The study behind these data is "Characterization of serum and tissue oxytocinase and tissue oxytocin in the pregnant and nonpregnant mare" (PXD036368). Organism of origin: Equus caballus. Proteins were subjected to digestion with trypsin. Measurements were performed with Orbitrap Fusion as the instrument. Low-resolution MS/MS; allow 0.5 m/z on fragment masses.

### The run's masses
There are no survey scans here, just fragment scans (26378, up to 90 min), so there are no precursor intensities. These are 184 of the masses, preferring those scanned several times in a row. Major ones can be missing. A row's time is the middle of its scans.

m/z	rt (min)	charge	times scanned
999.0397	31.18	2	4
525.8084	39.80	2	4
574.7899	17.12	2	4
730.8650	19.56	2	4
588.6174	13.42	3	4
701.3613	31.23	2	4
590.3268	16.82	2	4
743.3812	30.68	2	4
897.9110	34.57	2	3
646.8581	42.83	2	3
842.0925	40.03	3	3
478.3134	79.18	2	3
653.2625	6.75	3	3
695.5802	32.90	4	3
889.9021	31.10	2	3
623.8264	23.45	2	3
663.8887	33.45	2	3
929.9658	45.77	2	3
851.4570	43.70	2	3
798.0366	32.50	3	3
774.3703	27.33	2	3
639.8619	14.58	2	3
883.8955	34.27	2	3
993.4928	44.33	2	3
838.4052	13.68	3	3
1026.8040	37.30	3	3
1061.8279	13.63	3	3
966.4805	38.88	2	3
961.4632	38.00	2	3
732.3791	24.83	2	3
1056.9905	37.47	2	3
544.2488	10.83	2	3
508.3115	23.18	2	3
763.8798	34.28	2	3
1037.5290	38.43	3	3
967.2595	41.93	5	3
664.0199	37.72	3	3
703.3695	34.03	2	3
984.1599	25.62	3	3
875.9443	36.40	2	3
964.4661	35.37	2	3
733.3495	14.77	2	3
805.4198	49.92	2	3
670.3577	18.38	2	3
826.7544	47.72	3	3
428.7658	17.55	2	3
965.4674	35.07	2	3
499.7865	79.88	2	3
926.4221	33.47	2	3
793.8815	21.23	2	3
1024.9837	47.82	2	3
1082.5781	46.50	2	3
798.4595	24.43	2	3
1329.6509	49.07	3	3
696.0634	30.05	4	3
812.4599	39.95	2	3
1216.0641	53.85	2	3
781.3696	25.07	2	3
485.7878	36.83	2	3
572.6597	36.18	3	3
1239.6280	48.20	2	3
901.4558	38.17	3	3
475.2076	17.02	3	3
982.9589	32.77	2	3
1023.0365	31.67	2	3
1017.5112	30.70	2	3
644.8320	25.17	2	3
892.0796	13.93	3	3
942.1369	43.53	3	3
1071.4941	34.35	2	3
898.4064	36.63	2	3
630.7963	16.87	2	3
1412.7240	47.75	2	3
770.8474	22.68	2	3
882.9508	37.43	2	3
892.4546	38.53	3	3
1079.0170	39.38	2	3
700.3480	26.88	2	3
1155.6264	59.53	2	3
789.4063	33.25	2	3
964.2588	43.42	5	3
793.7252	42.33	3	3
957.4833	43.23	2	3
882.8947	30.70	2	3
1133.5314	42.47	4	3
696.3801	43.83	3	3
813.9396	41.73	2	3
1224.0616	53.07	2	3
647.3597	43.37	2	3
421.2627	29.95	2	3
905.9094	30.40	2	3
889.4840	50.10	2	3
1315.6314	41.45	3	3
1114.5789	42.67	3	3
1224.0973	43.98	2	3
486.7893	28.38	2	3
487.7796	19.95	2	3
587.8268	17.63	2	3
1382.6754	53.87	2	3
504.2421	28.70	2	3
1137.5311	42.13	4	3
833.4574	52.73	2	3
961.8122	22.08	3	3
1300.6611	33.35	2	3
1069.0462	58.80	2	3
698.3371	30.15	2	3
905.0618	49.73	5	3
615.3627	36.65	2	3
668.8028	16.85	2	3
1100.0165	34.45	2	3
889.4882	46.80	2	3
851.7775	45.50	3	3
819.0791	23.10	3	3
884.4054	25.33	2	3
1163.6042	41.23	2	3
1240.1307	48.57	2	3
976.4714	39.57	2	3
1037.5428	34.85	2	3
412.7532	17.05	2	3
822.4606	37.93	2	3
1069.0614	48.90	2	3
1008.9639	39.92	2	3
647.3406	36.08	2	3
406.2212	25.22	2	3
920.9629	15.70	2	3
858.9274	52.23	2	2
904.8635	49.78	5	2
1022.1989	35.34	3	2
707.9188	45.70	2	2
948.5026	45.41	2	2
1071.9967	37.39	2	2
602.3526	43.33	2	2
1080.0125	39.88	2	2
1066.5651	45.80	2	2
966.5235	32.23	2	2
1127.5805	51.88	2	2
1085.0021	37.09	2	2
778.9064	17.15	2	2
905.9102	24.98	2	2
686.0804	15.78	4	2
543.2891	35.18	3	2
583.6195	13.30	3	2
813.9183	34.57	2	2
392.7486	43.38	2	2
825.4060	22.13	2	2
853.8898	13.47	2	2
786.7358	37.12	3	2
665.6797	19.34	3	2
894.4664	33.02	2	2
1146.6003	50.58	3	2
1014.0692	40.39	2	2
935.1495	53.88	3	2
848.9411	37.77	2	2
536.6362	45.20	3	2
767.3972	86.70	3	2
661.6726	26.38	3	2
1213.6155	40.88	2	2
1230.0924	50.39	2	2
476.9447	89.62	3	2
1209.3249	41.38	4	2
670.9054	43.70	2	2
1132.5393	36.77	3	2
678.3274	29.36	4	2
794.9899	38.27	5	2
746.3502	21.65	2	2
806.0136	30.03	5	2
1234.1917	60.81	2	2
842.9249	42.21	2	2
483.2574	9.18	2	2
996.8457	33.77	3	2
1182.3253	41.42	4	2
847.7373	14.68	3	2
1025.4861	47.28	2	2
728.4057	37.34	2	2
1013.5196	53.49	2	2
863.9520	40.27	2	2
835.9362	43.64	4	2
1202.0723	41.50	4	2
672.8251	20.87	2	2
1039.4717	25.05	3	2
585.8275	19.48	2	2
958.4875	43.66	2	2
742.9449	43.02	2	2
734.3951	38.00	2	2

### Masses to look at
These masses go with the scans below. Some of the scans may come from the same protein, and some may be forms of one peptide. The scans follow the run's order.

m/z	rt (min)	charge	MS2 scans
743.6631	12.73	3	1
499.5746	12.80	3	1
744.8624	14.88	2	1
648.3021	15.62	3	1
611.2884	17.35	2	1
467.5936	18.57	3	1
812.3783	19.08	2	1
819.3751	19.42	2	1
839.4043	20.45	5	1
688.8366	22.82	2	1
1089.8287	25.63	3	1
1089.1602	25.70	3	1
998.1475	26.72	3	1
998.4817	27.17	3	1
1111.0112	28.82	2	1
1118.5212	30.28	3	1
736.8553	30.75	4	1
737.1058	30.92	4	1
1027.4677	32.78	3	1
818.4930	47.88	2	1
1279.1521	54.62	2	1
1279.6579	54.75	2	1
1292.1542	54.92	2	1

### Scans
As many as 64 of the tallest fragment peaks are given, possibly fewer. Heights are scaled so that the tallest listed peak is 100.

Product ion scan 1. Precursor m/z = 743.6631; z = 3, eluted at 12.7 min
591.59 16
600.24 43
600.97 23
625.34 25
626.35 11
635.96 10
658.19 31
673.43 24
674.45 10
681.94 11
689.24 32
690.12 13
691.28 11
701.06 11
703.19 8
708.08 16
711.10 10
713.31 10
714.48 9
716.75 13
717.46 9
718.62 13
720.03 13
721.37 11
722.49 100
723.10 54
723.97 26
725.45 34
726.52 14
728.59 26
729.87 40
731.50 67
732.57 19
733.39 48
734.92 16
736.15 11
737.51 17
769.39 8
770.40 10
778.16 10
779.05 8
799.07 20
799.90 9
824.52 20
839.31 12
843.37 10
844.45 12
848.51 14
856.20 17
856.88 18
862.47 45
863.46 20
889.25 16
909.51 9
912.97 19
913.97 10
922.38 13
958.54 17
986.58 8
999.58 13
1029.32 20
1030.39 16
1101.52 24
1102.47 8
What it could be:
- AGEFLDM[Oxidation]KEQSC[Carbamidomethyl]KPC[Carbamidomethyl]AEGR	0.90
Source protein: Endosome-lysosome associated apoptosis and autophagy regulator 1 (ELAPOR1, A0A9L0RKQ3)
Fragment ions: 600.24 (b15+++); 725.45 (y12++); 689.24 (y6); 658.19 (y16+++); 799.07 (y13++); 912.97 (y15++); 999.58 (b17++); 690.12 (y6 M+1); 986.58 (y16++)

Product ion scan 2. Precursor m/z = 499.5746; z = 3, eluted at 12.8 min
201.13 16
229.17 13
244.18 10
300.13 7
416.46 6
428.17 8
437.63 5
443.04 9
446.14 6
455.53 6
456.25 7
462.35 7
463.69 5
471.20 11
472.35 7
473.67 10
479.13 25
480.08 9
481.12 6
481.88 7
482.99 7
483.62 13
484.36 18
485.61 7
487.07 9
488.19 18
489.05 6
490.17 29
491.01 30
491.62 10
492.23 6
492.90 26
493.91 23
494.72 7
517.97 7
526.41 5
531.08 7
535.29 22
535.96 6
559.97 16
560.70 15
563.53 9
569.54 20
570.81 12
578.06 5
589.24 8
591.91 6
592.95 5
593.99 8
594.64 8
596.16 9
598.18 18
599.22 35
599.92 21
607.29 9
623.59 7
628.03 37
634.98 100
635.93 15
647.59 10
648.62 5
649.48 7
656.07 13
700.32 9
What it could be:
- DLAGAGEVEGHSQAR	0.90
Source protein: Tankyrase 1 binding protein 1 (TNKS1BP1, F6UTX7)
Fragment ions: 634.98 (y13++); 599.22 (y12++); 535.29 (y10++); 598.18 (y5); 201.13 (a2); 229.17 (b2 or y2-NH3); 570.81 (y11++); 428.17 (b5); 300.13 (b3)

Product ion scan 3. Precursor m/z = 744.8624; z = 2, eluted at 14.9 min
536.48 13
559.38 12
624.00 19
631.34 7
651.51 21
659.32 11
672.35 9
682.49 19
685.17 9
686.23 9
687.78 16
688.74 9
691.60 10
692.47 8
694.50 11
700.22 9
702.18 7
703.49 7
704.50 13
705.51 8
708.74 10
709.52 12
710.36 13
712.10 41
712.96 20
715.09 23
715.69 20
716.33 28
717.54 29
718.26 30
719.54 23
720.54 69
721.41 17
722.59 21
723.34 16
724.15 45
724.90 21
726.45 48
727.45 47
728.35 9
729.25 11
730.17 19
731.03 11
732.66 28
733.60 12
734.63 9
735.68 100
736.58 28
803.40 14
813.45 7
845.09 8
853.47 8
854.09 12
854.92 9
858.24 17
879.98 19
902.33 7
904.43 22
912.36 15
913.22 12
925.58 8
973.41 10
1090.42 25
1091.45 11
What it could be:
- ELGVGETSGPETQGK	0.75
Source protein: Tankyrase 1 binding protein 1 (TNKS1BP1, F6UTX7), if the peptide is right
Fragment ions: 735.68 (precursor-H2O++); 716.33 (y7); 1090.42 (y11); 904.43 (y9); 624.00 (y13++); 803.40 (y8); 659.32 (y6); 1091.45 (y11 M+1); 686.23 (b7)

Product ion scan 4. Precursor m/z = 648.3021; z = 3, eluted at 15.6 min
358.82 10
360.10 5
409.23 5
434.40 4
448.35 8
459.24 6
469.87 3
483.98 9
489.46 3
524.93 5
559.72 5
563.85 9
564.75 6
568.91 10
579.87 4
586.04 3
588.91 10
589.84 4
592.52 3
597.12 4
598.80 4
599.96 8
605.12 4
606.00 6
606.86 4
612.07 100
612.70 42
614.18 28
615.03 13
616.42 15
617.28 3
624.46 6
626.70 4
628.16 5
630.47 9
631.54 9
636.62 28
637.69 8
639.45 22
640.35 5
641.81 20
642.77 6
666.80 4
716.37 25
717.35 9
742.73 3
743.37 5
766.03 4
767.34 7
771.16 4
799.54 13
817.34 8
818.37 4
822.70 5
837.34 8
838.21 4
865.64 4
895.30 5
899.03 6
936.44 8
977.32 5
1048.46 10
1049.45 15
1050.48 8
What it could be:
- AHQPYGIQAC[Carbamidomethyl]TPC[Carbamidomethyl]GPGTK	0.99
Source protein: Endosome-lysosome associated apoptosis and autophagy regulator 1 (ELAPOR1, A0A9L0RKQ3)
Fragment ions: 614.18 (b11++); 716.37 (y7); 358.82 (y7++); 588.91 (y11++); 1048.46 (y10); 563.85 (b10++); 483.98 (b9++); 717.35 (y7 M+1); 817.34 (y8); 936.44 (y17++); 767.34 (b7); 899.03 (b17++); 459.24 (y5); 977.32 (y9); 524.93 (y10++); 895.30 (b8); 818.37 (y8 M+1); 489.46 (y9++)

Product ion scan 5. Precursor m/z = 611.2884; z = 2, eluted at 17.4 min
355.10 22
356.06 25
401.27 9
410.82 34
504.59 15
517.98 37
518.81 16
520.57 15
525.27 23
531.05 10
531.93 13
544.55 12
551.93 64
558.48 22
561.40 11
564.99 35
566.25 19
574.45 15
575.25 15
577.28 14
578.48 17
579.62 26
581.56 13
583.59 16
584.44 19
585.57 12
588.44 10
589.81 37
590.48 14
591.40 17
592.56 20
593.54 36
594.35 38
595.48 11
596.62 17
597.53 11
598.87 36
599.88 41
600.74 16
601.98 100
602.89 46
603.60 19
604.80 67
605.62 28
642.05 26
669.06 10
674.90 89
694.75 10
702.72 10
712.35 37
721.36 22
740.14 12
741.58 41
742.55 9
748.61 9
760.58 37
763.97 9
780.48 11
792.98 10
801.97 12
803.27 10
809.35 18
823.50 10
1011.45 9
What it could be: no reliable match

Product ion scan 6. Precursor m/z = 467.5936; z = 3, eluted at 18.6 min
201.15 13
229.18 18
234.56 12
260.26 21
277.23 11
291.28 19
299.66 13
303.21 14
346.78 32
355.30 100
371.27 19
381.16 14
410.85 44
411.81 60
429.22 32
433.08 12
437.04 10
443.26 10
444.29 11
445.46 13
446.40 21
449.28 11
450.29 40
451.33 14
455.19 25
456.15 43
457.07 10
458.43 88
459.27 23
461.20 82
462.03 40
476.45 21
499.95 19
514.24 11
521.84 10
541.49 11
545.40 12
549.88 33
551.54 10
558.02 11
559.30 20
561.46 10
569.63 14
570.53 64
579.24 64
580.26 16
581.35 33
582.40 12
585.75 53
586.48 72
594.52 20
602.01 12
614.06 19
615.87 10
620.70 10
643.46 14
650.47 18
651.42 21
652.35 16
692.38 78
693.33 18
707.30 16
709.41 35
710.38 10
What it could be:
- RLTPLQLEM[Oxidation]QR	0.99
Source protein: Cell cycle and apoptosis regulator 2 (CCAR2, F6VJ81)
Fragment ions: 355.30 (b6++); 692.38 (y5); 579.24 (y4); 411.81 (b7++); 410.85 (y6++); 450.29 (y3); 709.41 (b6); 581.35 (b5); 549.88 (b9++); 346.78 (y5++); 476.45 (b8++); 291.28 (b5++); 371.27 (b3); 614.06 (b10++ or y10-H2O++); 693.33 (y5 M+1); 580.26 (y4 M+1); 451.33 (y3 M+1); 303.21 (y2); 582.40 (b5 M+1); 710.38 (b6 M+1)

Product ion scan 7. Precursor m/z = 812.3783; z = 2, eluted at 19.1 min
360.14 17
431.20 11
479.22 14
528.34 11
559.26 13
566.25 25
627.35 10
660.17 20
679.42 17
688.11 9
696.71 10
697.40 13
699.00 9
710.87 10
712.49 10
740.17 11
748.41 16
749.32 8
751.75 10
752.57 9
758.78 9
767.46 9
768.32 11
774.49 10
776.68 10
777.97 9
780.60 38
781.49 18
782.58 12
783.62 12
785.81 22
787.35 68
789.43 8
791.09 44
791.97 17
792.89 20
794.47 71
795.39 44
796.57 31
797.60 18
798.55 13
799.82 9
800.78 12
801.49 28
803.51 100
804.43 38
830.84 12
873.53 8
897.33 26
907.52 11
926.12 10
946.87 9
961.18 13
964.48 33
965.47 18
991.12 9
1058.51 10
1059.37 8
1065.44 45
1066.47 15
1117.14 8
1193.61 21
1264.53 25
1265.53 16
What it could be:
- C[Carbamidomethyl]AQAQTGIDLSAC[Carbamidomethyl]TK	0.99
Source protein: Cell cycle and apoptosis regulator 2 (CCAR2, F6VJ81)
Fragment ions: 803.51 (precursor-H2O++); 794.47 (y7); 1065.44 (y10); 795.39 (y7 M+1); 964.48 (y9); 566.25 (y5); 1264.53 (y12); 1193.61 (y11); 660.17 (b6); 965.47 (y9 M+1); 360.14 (b3); 679.42 (y6); 1265.53 (y12 M+1); 1066.47 (y10 M+1); 479.22 (y4); 559.26 (b5); 431.20 (b4); 907.52 (y8); 1058.51 (b10); 1059.37 (b10 M+1)

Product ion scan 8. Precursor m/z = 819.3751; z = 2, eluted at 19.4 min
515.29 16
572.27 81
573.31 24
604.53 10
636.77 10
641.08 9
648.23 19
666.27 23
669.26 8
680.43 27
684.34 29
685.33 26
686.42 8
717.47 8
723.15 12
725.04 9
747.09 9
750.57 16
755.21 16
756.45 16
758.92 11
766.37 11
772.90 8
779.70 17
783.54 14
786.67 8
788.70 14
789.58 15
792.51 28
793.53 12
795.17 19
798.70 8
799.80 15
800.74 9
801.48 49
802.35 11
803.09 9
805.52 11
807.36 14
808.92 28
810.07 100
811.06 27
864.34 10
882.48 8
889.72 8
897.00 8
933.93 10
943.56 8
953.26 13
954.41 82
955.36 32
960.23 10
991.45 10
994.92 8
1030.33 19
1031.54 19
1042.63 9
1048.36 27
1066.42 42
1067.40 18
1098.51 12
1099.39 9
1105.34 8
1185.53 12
What it could be:
- DYSSSGSPTALGPQDR	0.99
Source protein: Tankyrase 1 binding protein 1 (TNKS1BP1, F6UTX7)
Fragment ions: 810.07 (precursor-H2O++); 954.41 (y9); 572.27 (y5); 1066.42 (b11); 955.36 (y9 M+1); 684.34 (b7); 680.43 (y14++); 685.33 (y6); 573.31 (y5 M+1); 666.27 (b7-H2O); 1067.40 (b11 M+1); 756.45 (y7); 515.29 (y4); 1185.53 (y12); 1098.51 (y11); 636.77 (y13++); 864.34 (b9-H2O); 1099.39 (y11 M+1); 882.48 (b9); 1105.34 (b12-H2O); 686.42 (y6 M+1)

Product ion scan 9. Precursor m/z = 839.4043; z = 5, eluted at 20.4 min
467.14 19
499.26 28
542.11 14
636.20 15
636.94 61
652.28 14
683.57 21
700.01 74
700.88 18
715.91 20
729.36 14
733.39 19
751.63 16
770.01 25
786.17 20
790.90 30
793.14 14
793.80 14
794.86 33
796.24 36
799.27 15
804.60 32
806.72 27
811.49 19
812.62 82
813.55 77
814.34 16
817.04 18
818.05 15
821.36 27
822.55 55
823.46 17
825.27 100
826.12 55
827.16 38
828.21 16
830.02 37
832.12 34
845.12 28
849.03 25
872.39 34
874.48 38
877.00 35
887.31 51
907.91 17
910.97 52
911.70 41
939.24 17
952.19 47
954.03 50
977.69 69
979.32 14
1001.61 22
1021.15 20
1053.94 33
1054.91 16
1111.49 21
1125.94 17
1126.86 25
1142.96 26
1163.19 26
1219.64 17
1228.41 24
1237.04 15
What it could be:
- ESKDEVQSEGTAAEADAPPKEDGLLPKPPSSGGEEEEKPR picked at isotope +2	0.90
Source protein: Cell cycle and apoptosis regulator 2 (CCAR2, F6VJ81)
Fragment ions: 825.27 (y23+++); 812.62 (y15++); 700.01 (y13++); 977.69 (y28+++); 910.97 (y26+++); 887.31 (y25+++); 954.03 (y27+++ or y18++); 1053.94 (y31+++); 1142.96 (b22++); 849.03 (y24+++); 1228.41 (b24++ or y23-H2O++); 1021.15 (b20++); 799.27 (b7-NH3); 1237.04 (y23++)

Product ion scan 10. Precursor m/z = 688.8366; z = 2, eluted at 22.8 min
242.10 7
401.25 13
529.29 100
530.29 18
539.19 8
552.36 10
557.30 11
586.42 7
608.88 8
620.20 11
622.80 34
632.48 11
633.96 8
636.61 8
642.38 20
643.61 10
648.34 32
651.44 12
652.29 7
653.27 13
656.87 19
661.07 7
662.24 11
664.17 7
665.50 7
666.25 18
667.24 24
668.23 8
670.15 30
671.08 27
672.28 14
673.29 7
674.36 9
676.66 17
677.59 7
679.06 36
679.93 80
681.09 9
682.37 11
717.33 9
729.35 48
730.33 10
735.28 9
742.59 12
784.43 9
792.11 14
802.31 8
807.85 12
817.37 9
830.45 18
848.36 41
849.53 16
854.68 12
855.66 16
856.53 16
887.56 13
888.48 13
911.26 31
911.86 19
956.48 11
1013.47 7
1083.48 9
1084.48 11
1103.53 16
What it could be:
- LC[Carbamidomethyl]M[Oxidation]GGISLPEQR	0.99
Source protein: Endosome-lysosome associated apoptosis and autophagy regulator 1 (ELAPOR1, A0A9L0RKQ3)
Fragment ions: 529.29 (y4); 679.93 (precursor-H2O++); 729.35 (y6); 848.36 (b8); 648.34 (b6); 642.38 (y5); 830.45 (b8-H2O); 530.29 (y4 M+1); 849.53 (b8 M+1); 1103.53 (y10); 956.48 (y9); 632.48 (y11++); 730.33 (y6 M+1); 552.36 (y10++); 717.33 (b7-H2O); 735.28 (b7)

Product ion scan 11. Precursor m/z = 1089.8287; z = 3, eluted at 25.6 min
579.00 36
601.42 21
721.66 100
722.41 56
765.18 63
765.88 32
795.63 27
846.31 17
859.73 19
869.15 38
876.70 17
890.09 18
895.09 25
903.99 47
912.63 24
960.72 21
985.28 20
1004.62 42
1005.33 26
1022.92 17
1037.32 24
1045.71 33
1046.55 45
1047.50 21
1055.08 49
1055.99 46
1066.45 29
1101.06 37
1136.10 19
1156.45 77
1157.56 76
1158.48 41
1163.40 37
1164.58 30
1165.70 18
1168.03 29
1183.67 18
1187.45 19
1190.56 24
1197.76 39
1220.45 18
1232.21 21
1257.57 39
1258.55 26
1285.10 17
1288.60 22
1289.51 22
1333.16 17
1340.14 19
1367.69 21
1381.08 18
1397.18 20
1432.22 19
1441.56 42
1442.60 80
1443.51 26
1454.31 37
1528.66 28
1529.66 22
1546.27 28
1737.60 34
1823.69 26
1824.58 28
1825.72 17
What it could be:
- ASGDAGQSEERESGDLFSPSTPQSQDGALGQR picked at isotope +3	0.35
- ASGDAGQSEERESGDLFSPSTPQSQ[Deamidated]DGALGQR picked at isotope +2	0.30
- ASGDAGQSEERESGDLFSPSTPQ[Deamidated]SQDGALGQR picked at isotope +2	0.25
Deamidation and a 13C precursor both add about 1 Da.
Source protein: Tankyrase 1 binding protein 1 (TNKS1BP1, F6UTX7)
Fragment ions, assuming the first: 1156.45 (y11); 1055.08 (b21++); 1441.56 (y14); 1004.62 (b20++); 1257.57 (y12); 869.15 (b17++); 579.00 (y11++); 1824.58 (b18 M+1); 1528.66 (y15); 795.63 (b16++); 1258.55 (y12 M+1); 1823.69 (b18); 895.09 (y17++); 912.63 (b18++); 1529.66 (y15 M+1); 601.42 (y6); 960.72 (b19++); 1432.22 (y27++); 859.73 (b17-H2O++)

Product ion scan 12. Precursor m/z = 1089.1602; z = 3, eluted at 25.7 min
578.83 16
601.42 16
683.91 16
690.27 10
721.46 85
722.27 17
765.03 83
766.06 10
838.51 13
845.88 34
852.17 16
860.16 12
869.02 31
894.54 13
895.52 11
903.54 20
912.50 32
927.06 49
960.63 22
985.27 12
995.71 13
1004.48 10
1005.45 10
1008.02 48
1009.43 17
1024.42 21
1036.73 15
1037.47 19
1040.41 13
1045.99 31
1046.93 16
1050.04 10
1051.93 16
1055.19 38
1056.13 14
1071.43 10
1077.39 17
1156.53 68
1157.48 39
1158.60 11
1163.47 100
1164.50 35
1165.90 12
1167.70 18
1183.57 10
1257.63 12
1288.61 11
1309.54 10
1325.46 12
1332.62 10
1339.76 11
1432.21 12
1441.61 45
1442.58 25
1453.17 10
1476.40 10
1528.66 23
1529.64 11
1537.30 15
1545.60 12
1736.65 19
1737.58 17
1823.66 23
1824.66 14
What it could be:
- ASGDAGQSEERESGDLFSPSTPQSQDGALGQR picked at isotope +1	0.90
Source protein: Tankyrase 1 binding protein 1 (TNKS1BP1, F6UTX7)
Fragment ions: 721.46 (y14++); 765.03 (y15++); 1156.53 (y11); 1441.61 (y14); 1157.48 (y11 M+1); 1055.19 (b21++); 912.50 (b18++); 1045.99 (b21-H2O++); 869.02 (b17++); 1442.58 (y14 M+1); 1823.66 (b18); 1528.66 (y15); 1024.42 (y20++); 903.54 (b18-H2O++); 1736.65 (b17); 1167.70 (b23++); 1737.58 (b17 M+1); 601.42 (y6); 578.83 (y11++); 1824.66 (b18 M+1); 838.51 (y16++); 1257.63 (y12); 1432.21 (y27++); 1545.60 (b31++); 1529.64 (y15 M+1); 1339.76 (y25++); 1004.48 (b20++); 1071.43 (b11-NH3); 1476.40 (b15); 1332.62 (b26++); 1453.17 (b29++)

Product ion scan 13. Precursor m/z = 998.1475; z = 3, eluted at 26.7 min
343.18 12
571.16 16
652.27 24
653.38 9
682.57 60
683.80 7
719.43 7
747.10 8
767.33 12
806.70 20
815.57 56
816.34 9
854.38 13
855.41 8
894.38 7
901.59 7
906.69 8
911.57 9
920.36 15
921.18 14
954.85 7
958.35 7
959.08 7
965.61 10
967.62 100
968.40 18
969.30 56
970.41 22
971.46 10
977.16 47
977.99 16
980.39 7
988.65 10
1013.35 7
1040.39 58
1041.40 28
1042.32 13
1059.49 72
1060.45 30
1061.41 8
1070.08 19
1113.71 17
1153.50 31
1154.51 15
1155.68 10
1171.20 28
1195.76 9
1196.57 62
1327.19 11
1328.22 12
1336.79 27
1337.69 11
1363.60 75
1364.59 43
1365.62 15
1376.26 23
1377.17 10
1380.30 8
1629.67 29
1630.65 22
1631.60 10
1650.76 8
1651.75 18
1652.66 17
What it could be:
- IQVSSEKESAPDTGAEPILADSDPAYSSK	0.99
Source protein: Cell cycle and apoptosis regulator 2 (CCAR2, F6VJ81)
Fragment ions: 967.62 (y19++); 1363.60 (y13); 1059.49 (b10); 682.57 (y13++); 1040.39 (y10); 815.57 (b16++); 969.30 (y9); 977.16 (b19++); 1364.59 (y13 M+1); 1153.50 (y11); 1060.45 (b10 M+1); 1629.67 (b16); 1171.20 (b23++); 1041.40 (y10 M+1); 1336.79 (b26++); 652.27 (y6); 1376.26 (y27++); 1630.65 (b16 M+1); 1070.08 (b21++); 1113.71 (b22++); 920.36 (b18++); 1154.51 (y11 M+1); 854.38 (y8); 767.33 (y7); 911.57 (b18-H2O++); 653.38 (y6 M+1); 747.10 (y14++); 855.41 (y8 M+1); 1380.30 (b27++); 958.35 (y19-H2O++); 901.59 (b8)

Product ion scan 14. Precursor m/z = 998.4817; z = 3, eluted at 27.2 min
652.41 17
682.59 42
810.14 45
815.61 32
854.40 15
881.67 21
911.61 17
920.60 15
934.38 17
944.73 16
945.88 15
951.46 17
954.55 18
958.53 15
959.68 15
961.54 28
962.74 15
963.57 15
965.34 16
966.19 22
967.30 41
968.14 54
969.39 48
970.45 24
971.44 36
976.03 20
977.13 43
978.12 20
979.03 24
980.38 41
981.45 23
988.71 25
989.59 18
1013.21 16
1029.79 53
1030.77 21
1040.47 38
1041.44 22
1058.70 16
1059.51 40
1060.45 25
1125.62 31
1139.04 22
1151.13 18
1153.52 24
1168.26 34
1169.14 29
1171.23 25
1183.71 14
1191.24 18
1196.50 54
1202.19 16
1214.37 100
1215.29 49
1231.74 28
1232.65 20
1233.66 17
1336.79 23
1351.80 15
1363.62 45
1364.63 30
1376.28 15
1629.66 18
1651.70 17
What it could be:
- IQVSSEKESAPDTGAEPILADSDPAYSSK picked at isotope +1	0.90
Source protein: Cell cycle and apoptosis regulator 2 (CCAR2, F6VJ81)
Fragment ions: 969.39 (y9); 1363.62 (y13); 977.13 (b19++); 682.59 (y13++); 967.30 (y19++); 1059.51 (b10); 1040.47 (y10); 971.44 (b9-NH3); 815.61 (b16++); 1364.63 (y13 M+1); 1171.23 (b23++); 1060.45 (b10 M+1); 1153.52 (y11); 1336.79 (b26++); 1041.44 (y10 M+1); 1629.66 (b16); 652.41 (y6); 911.61 (b18-H2O++); 1376.28 (y27++); 920.60 (b18++); 854.40 (y8)

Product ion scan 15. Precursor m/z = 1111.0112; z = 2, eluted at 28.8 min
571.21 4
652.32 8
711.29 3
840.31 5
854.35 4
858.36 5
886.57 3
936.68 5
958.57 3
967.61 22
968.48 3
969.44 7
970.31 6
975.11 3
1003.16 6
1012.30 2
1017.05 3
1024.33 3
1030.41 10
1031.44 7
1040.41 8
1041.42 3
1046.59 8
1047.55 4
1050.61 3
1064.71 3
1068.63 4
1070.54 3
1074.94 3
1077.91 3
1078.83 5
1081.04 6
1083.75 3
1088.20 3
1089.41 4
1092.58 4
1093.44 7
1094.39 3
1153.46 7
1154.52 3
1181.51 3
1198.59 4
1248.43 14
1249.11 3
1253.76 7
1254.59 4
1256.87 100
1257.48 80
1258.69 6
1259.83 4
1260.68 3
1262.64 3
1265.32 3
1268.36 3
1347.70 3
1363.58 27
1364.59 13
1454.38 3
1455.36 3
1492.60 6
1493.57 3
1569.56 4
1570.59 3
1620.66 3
Compared with scan 13, this peptide measures about 771.41 Da lighter. The peaks in common include scan 13's y6, y8, y9, y10, y13 and y19++. Shifted by that mass: that scan's b16 to 858.36 (b9 here).
What it could be:
- ESAPDTGAEPILADSDPAYSSK	0.99
Source protein: Cell cycle and apoptosis regulator 2 (CCAR2, F6VJ81)
Fragment ions: 1363.58 (y13); 967.61 (y19++); 1248.43 (y12-H2O); 1364.59 (y13 M+1); 652.32 (y6); 1040.41 (y10); 969.44 (y9); 1492.60 (y14); 840.31 (b9-H2O); 858.36 (b9); 1569.56 (b16); 854.35 (y8); 1068.63 (b11); 1620.66 (y16); 1041.42 (y10 M+1); 1493.57 (y14 M+1); 711.29 (b8-H2O); 1181.51 (b12); 1570.59 (b16 M+1)

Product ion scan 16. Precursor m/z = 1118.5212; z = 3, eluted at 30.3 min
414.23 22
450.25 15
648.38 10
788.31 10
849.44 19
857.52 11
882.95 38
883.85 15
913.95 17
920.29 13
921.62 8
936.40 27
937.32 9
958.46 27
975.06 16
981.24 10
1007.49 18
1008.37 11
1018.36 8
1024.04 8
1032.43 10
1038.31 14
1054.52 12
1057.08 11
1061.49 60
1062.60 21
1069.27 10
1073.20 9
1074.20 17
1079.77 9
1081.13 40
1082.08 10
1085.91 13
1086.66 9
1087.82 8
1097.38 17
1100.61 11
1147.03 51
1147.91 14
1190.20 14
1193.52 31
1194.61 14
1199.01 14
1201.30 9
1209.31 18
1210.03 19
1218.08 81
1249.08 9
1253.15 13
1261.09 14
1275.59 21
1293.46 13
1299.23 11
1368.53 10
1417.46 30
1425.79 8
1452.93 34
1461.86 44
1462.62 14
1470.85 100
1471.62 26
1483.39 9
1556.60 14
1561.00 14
What it could be:
- AAEAAPPPQEVPVETESTEQVADASEQAADTSK	0.90
Source protein: Cell cycle and apoptosis regulator 2 (CCAR2, F6VJ81)
Fragment ions: 1470.85 (y28++); 1061.49 (b11); 1147.03 (y22++); 1461.86 (y28-H2O++); 1081.13 (b21++); 1452.93 (b29++); 1193.52 (y12); 1417.46 (b28++); 936.40 (y9); 958.46 (b19-H2O++); 414.23 (b5); 1275.59 (y13-NH3); 1062.60 (b11 M+1); 849.44 (y8); 1007.49 (y10); 450.25 (y4); 1561.00 (b31++); 1194.61 (y12 M+1); 1261.09 (y24++); 1253.15 (b25++); 1008.37 (y10 M+1); 937.32 (y9 M+1)

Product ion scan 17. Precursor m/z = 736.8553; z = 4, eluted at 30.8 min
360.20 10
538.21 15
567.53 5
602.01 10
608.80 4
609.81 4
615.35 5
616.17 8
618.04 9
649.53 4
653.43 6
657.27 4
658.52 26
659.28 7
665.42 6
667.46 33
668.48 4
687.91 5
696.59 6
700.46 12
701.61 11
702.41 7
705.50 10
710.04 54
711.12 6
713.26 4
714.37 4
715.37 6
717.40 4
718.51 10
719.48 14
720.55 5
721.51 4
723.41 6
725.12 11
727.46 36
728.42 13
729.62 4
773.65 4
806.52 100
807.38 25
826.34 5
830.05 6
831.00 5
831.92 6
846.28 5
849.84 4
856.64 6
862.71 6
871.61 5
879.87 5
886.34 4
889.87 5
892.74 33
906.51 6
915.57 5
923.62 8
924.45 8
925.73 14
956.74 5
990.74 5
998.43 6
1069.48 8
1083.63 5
What it could be:
- VAVPHTPGLC[Carbamidomethyl]TSLPDPVKGTEC[Carbamidomethyl]SFSC[Carbamidomethyl]K	0.99
Source protein: Endosome-lysosome associated apoptosis and autophagy regulator 1 (ELAPOR1, A0A9L0RKQ3)
Fragment ions: 806.52 (y14++); 667.46 (b13++); 892.74 (y24+++); 658.52 (b13-H2O++); 538.21 (y14+++ or y9++); 925.73 (y25+++); 700.46 (y12++); 906.51 (y16++); 871.61 (b17++)

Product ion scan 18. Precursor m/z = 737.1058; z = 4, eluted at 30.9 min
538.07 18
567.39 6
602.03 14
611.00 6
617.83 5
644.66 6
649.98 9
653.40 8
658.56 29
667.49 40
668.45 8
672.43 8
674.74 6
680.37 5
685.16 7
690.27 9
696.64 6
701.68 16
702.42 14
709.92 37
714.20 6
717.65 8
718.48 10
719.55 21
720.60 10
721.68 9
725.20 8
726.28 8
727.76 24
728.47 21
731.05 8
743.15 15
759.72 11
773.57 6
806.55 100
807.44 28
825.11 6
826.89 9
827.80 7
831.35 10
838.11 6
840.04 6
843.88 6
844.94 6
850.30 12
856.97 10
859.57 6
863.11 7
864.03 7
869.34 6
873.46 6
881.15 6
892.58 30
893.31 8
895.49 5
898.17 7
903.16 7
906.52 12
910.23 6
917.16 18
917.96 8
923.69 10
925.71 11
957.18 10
What it could be:
- VAVPHTPGLC[Carbamidomethyl]TSLPDPVKGTEC[Carbamidomethyl]SFSC[Carbamidomethyl]K picked at isotope +1	0.99
Source protein: Endosome-lysosome associated apoptosis and autophagy regulator 1 (ELAPOR1, A0A9L0RKQ3)
Fragment ions: 806.55 (y14++); 667.49 (b13++); 702.42 (b7); 906.52 (y16++); 957.18 (y17++)

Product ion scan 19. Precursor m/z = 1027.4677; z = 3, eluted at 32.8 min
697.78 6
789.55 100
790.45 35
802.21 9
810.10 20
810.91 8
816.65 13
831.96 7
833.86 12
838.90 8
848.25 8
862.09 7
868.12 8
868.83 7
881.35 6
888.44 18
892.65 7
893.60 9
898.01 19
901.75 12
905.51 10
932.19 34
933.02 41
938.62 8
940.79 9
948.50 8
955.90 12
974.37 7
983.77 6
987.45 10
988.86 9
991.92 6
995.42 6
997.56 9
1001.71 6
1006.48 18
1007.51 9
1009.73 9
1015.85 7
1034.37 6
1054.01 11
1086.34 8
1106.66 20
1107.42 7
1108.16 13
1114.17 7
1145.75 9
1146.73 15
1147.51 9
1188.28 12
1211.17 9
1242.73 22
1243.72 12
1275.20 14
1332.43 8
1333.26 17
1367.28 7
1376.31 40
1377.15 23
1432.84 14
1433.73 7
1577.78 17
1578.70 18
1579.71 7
What it could be: none found

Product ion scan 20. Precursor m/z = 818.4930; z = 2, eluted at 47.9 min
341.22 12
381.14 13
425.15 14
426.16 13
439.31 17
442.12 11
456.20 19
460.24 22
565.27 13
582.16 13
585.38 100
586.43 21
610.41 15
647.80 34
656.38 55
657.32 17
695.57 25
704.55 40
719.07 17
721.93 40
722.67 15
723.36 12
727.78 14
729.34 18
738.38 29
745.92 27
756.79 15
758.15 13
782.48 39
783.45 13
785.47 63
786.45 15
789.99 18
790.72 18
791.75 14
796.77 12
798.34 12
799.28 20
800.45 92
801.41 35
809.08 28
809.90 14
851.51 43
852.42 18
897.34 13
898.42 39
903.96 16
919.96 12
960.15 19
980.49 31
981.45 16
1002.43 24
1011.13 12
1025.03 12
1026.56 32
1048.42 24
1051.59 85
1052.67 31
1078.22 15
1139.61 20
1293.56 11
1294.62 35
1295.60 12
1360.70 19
What it could be:
- ALAQLLQLEAPLVTR	0.99
Source protein: Complement component C1q receptor (CD93, F6TH29)
Fragment ions: 585.38 (y5); 1051.59 (b10); 785.47 (y7); 656.38 (y6); 851.51 (b8); 898.42 (y8); 1026.56 (y9); 980.49 (b9); 1052.67 (b10 M+1); 738.38 (b7); 586.43 (y5 M+1); 1139.61 (y10); 1360.70 (b13); 852.42 (b8 M+1); 657.32 (y6 M+1); 981.45 (b9 M+1); 610.41 (b6); 786.45 (y7 M+1)

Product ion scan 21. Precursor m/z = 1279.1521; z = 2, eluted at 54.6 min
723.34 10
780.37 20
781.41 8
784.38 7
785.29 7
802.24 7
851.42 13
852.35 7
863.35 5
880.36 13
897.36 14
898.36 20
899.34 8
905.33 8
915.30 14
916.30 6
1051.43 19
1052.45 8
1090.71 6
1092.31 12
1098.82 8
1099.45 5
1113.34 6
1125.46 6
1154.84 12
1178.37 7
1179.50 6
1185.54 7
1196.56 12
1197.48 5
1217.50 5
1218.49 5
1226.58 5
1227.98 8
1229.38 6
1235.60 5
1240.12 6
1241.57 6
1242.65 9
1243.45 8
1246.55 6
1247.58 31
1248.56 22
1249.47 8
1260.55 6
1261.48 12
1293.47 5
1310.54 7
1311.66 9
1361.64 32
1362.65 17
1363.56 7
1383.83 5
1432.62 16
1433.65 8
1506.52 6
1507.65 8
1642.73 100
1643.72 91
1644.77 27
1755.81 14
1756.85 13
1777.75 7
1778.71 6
What it could be:
- TFEYNFLPLANPVSLAGGPSFTSK	0.90
Source protein: Endosome-lysosome associated apoptosis and autophagy regulator 1 (ELAPOR1, A0A9L0RKQ3)
Fragment ions: 1642.73 (y17); 1643.72 (y17 M+1); 1361.64 (y14); 1247.58 (y13); 1248.56 (y13 M+1); 780.37 (y8); 898.36 (b7-NH3); 1051.43 (y11); 1362.65 (y14 M+1); 1432.62 (y15); 1755.81 (y18); 897.36 (b7-H2O); 915.30 (b7); 851.42 (y9); 1756.85 (y18 M+1); 1196.56 (b10); 723.34 (y7); 781.41 (y8 M+1); 1052.45 (y11 M+1); 1433.65 (y15 M+1); 899.34 (b7-NH3 M+1); 802.24 (b6); 784.38 (b6-H2O); 1310.54 (b11); 1777.75 (b16); 852.35 (y9 M+1); 1125.46 (b9); 916.30 (b7 M+1); 1778.71 (b16 M+1); 1090.71 (y21++); 1293.47 (b11-NH3); 1197.48 (b10 M+1)

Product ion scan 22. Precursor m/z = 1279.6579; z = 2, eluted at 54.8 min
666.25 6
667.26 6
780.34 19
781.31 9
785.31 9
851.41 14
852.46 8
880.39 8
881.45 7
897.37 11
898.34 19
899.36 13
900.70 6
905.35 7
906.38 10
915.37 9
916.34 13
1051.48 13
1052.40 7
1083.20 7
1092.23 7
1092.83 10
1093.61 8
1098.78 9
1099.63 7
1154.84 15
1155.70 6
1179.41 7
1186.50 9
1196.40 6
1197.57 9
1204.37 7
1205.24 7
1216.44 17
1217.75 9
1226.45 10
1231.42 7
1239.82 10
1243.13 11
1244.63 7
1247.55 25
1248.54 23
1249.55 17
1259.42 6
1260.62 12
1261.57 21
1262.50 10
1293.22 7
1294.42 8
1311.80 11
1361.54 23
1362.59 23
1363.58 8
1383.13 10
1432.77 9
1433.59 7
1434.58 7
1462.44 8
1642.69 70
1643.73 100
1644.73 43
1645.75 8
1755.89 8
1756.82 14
Compared with scan 21, this peptide measures about 1.01 Da heavier. The peaks in common include that scan's y8, y9, y11, y13, y14, y15, y17 and y18.
What it could be:
- TFEYN[Deamidated]FLPLANPVSLAGGPSFTSK	0.50
- TFEYNFLPLANPVSLAGGPSFTSK picked at isotope +1	0.35
Deamidation and a 13C precursor both add about 1 Da.
Source protein: Endosome-lysosome associated apoptosis and autophagy regulator 1 (ELAPOR1, A0A9L0RKQ3)
Fragment ions, assuming the first: 1642.69 (y17); 1247.55 (y13); 1361.54 (y14); 1362.59 (y14 M+1); 1248.54 (y13 M+1); 780.34 (y8); 898.34 (b7-H2O); 851.41 (y9); 1051.48 (y11); 916.34 (b7); 781.31 (y8 M+1); 1432.77 (y15); 1197.57 (b10); 785.31 (b6-H2O); 1755.89 (y18); 852.46 (y9 M+1); 1294.42 (b11-NH3); 1433.59 (y15 M+1); 1052.40 (y11 M+1); 1179.41 (b10-H2O); 666.25 (y6)

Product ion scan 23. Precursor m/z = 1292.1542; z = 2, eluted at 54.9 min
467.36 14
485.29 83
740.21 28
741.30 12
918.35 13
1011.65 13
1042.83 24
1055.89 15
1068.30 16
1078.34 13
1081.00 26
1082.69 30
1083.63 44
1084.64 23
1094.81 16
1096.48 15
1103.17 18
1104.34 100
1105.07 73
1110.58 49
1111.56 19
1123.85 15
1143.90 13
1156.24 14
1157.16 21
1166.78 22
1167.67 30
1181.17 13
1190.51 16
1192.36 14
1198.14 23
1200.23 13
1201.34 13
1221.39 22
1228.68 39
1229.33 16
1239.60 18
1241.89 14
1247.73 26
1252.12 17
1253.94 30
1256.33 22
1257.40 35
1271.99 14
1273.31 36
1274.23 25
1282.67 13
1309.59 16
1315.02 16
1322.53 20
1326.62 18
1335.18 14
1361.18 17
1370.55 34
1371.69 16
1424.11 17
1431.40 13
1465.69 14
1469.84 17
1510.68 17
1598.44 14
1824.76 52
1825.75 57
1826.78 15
What it could be:
- QEGTDGGLPEEVLFGNLDLLPPSGK picked at isotope +1	0.85
Source protein: Cell cycle and apoptosis regulator 2 (CCAR2, F6VJ81)
Fragment ions: 485.29 (y5); 1825.75 (y17 M+1); 1824.76 (y17); 1110.58 (y11); 1257.40 (y12); 1370.55 (y13); 740.21 (b8-H2O); 1111.56 (y11 M+1); 1469.84 (y14); 1371.69 (y13 M+1); 1282.67 (precursor-H2O++); 741.30 (b8-H2O M+1)

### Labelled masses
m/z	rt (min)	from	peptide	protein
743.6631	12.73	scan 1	AGEFLDM[Oxidation]KEQSC[Carbamidomethyl]KPC[Carbamidomethyl]AEGR	ELAPOR1
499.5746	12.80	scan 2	DLAGAGEVEGHSQAR	TNKS1BP1
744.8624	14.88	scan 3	ELGVGETSGPETQGK (uncertain)	TNKS1BP1, if the peptide is right
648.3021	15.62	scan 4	AHQPYGIQAC[Carbamidomethyl]TPC[Carbamidomethyl]GPGTK	ELAPOR1
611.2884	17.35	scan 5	unassigned	-
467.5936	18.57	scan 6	RLTPLQLEM[Oxidation]QR	CCAR2
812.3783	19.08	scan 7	C[Carbamidomethyl]AQAQTGIDLSAC[Carbamidomethyl]TK	CCAR2
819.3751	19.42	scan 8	DYSSSGSPTALGPQDR	TNKS1BP1
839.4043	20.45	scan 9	ESKDEVQSEGTAAEADAPPKEDGLLPKPPSSGGEEEEKPR picked at isotope +2	CCAR2
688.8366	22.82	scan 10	LC[Carbamidomethyl]M[Oxidation]GGISLPEQR	ELAPOR1
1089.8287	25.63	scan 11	ASGDAGQSEERESGDLFSPSTPQSQDGALGQR picked at isotope +3 (uncertain)	TNKS1BP1
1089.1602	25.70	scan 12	ASGDAGQSEERESGDLFSPSTPQSQDGALGQR picked at isotope +1	TNKS1BP1
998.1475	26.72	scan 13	IQVSSEKESAPDTGAEPILADSDPAYSSK	CCAR2
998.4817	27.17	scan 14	IQVSSEKESAPDTGAEPILADSDPAYSSK picked at isotope +1	CCAR2
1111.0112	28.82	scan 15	ESAPDTGAEPILADSDPAYSSK	CCAR2
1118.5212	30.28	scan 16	AAEAAPPPQEVPVETESTEQVADASEQAADTSK	CCAR2
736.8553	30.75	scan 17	VAVPHTPGLC[Carbamidomethyl]TSLPDPVKGTEC[Carbamidomethyl]SFSC[Carbamidomethyl]K	ELAPOR1
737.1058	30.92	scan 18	VAVPHTPGLC[Carbamidomethyl]TSLPDPVKGTEC[Carbamidomethyl]SFSC[Carbamidomethyl]K picked at isotope +1	ELAPOR1
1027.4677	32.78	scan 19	unassigned	-
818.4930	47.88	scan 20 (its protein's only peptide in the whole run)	ALAQLLQLEAPLVTR	CD93 (rests on one peptide)
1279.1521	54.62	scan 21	TFEYNFLPLANPVSLAGGPSFTSK	ELAPOR1
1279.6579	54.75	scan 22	TFEYN[Deamidated]FLPLANPVSLAGGPSFTSK (uncertain)	ELAPOR1
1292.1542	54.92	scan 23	QEGTDGGLPEEVLFGNLDLLPPSGK picked at isotope +1	CCAR2

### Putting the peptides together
- Scans 1, 4, 10, 17, 18, 21 and 22: 5 peptides of Endosome-lysosome associated apoptosis and autophagy regulator 1 (ELAPOR1, A0A9L0RKQ3). These scans cover residues 70-115, 629-646, 668-691 and 887-898 of its 1042 residues.
- Scans 2, 8, 11 and 12: 3 peptides of Tankyrase 1 binding protein 1 (TNKS1BP1, F6UTX7). These scans cover residues 1063-1078, 1115-1146 and 1338-1352 of its 1823 residues. Scan 3 may belong here too.
- Scans 6, 7, 9, 13, 14, 15, 16 and 23: 7 peptides of Cell cycle and apoptosis regulator 2 (CCAR2, F6VJ81). These scans cover residues 281-309, 387-401, 447-479, 592-631, 759-783 and 890-900 of its 918 residues.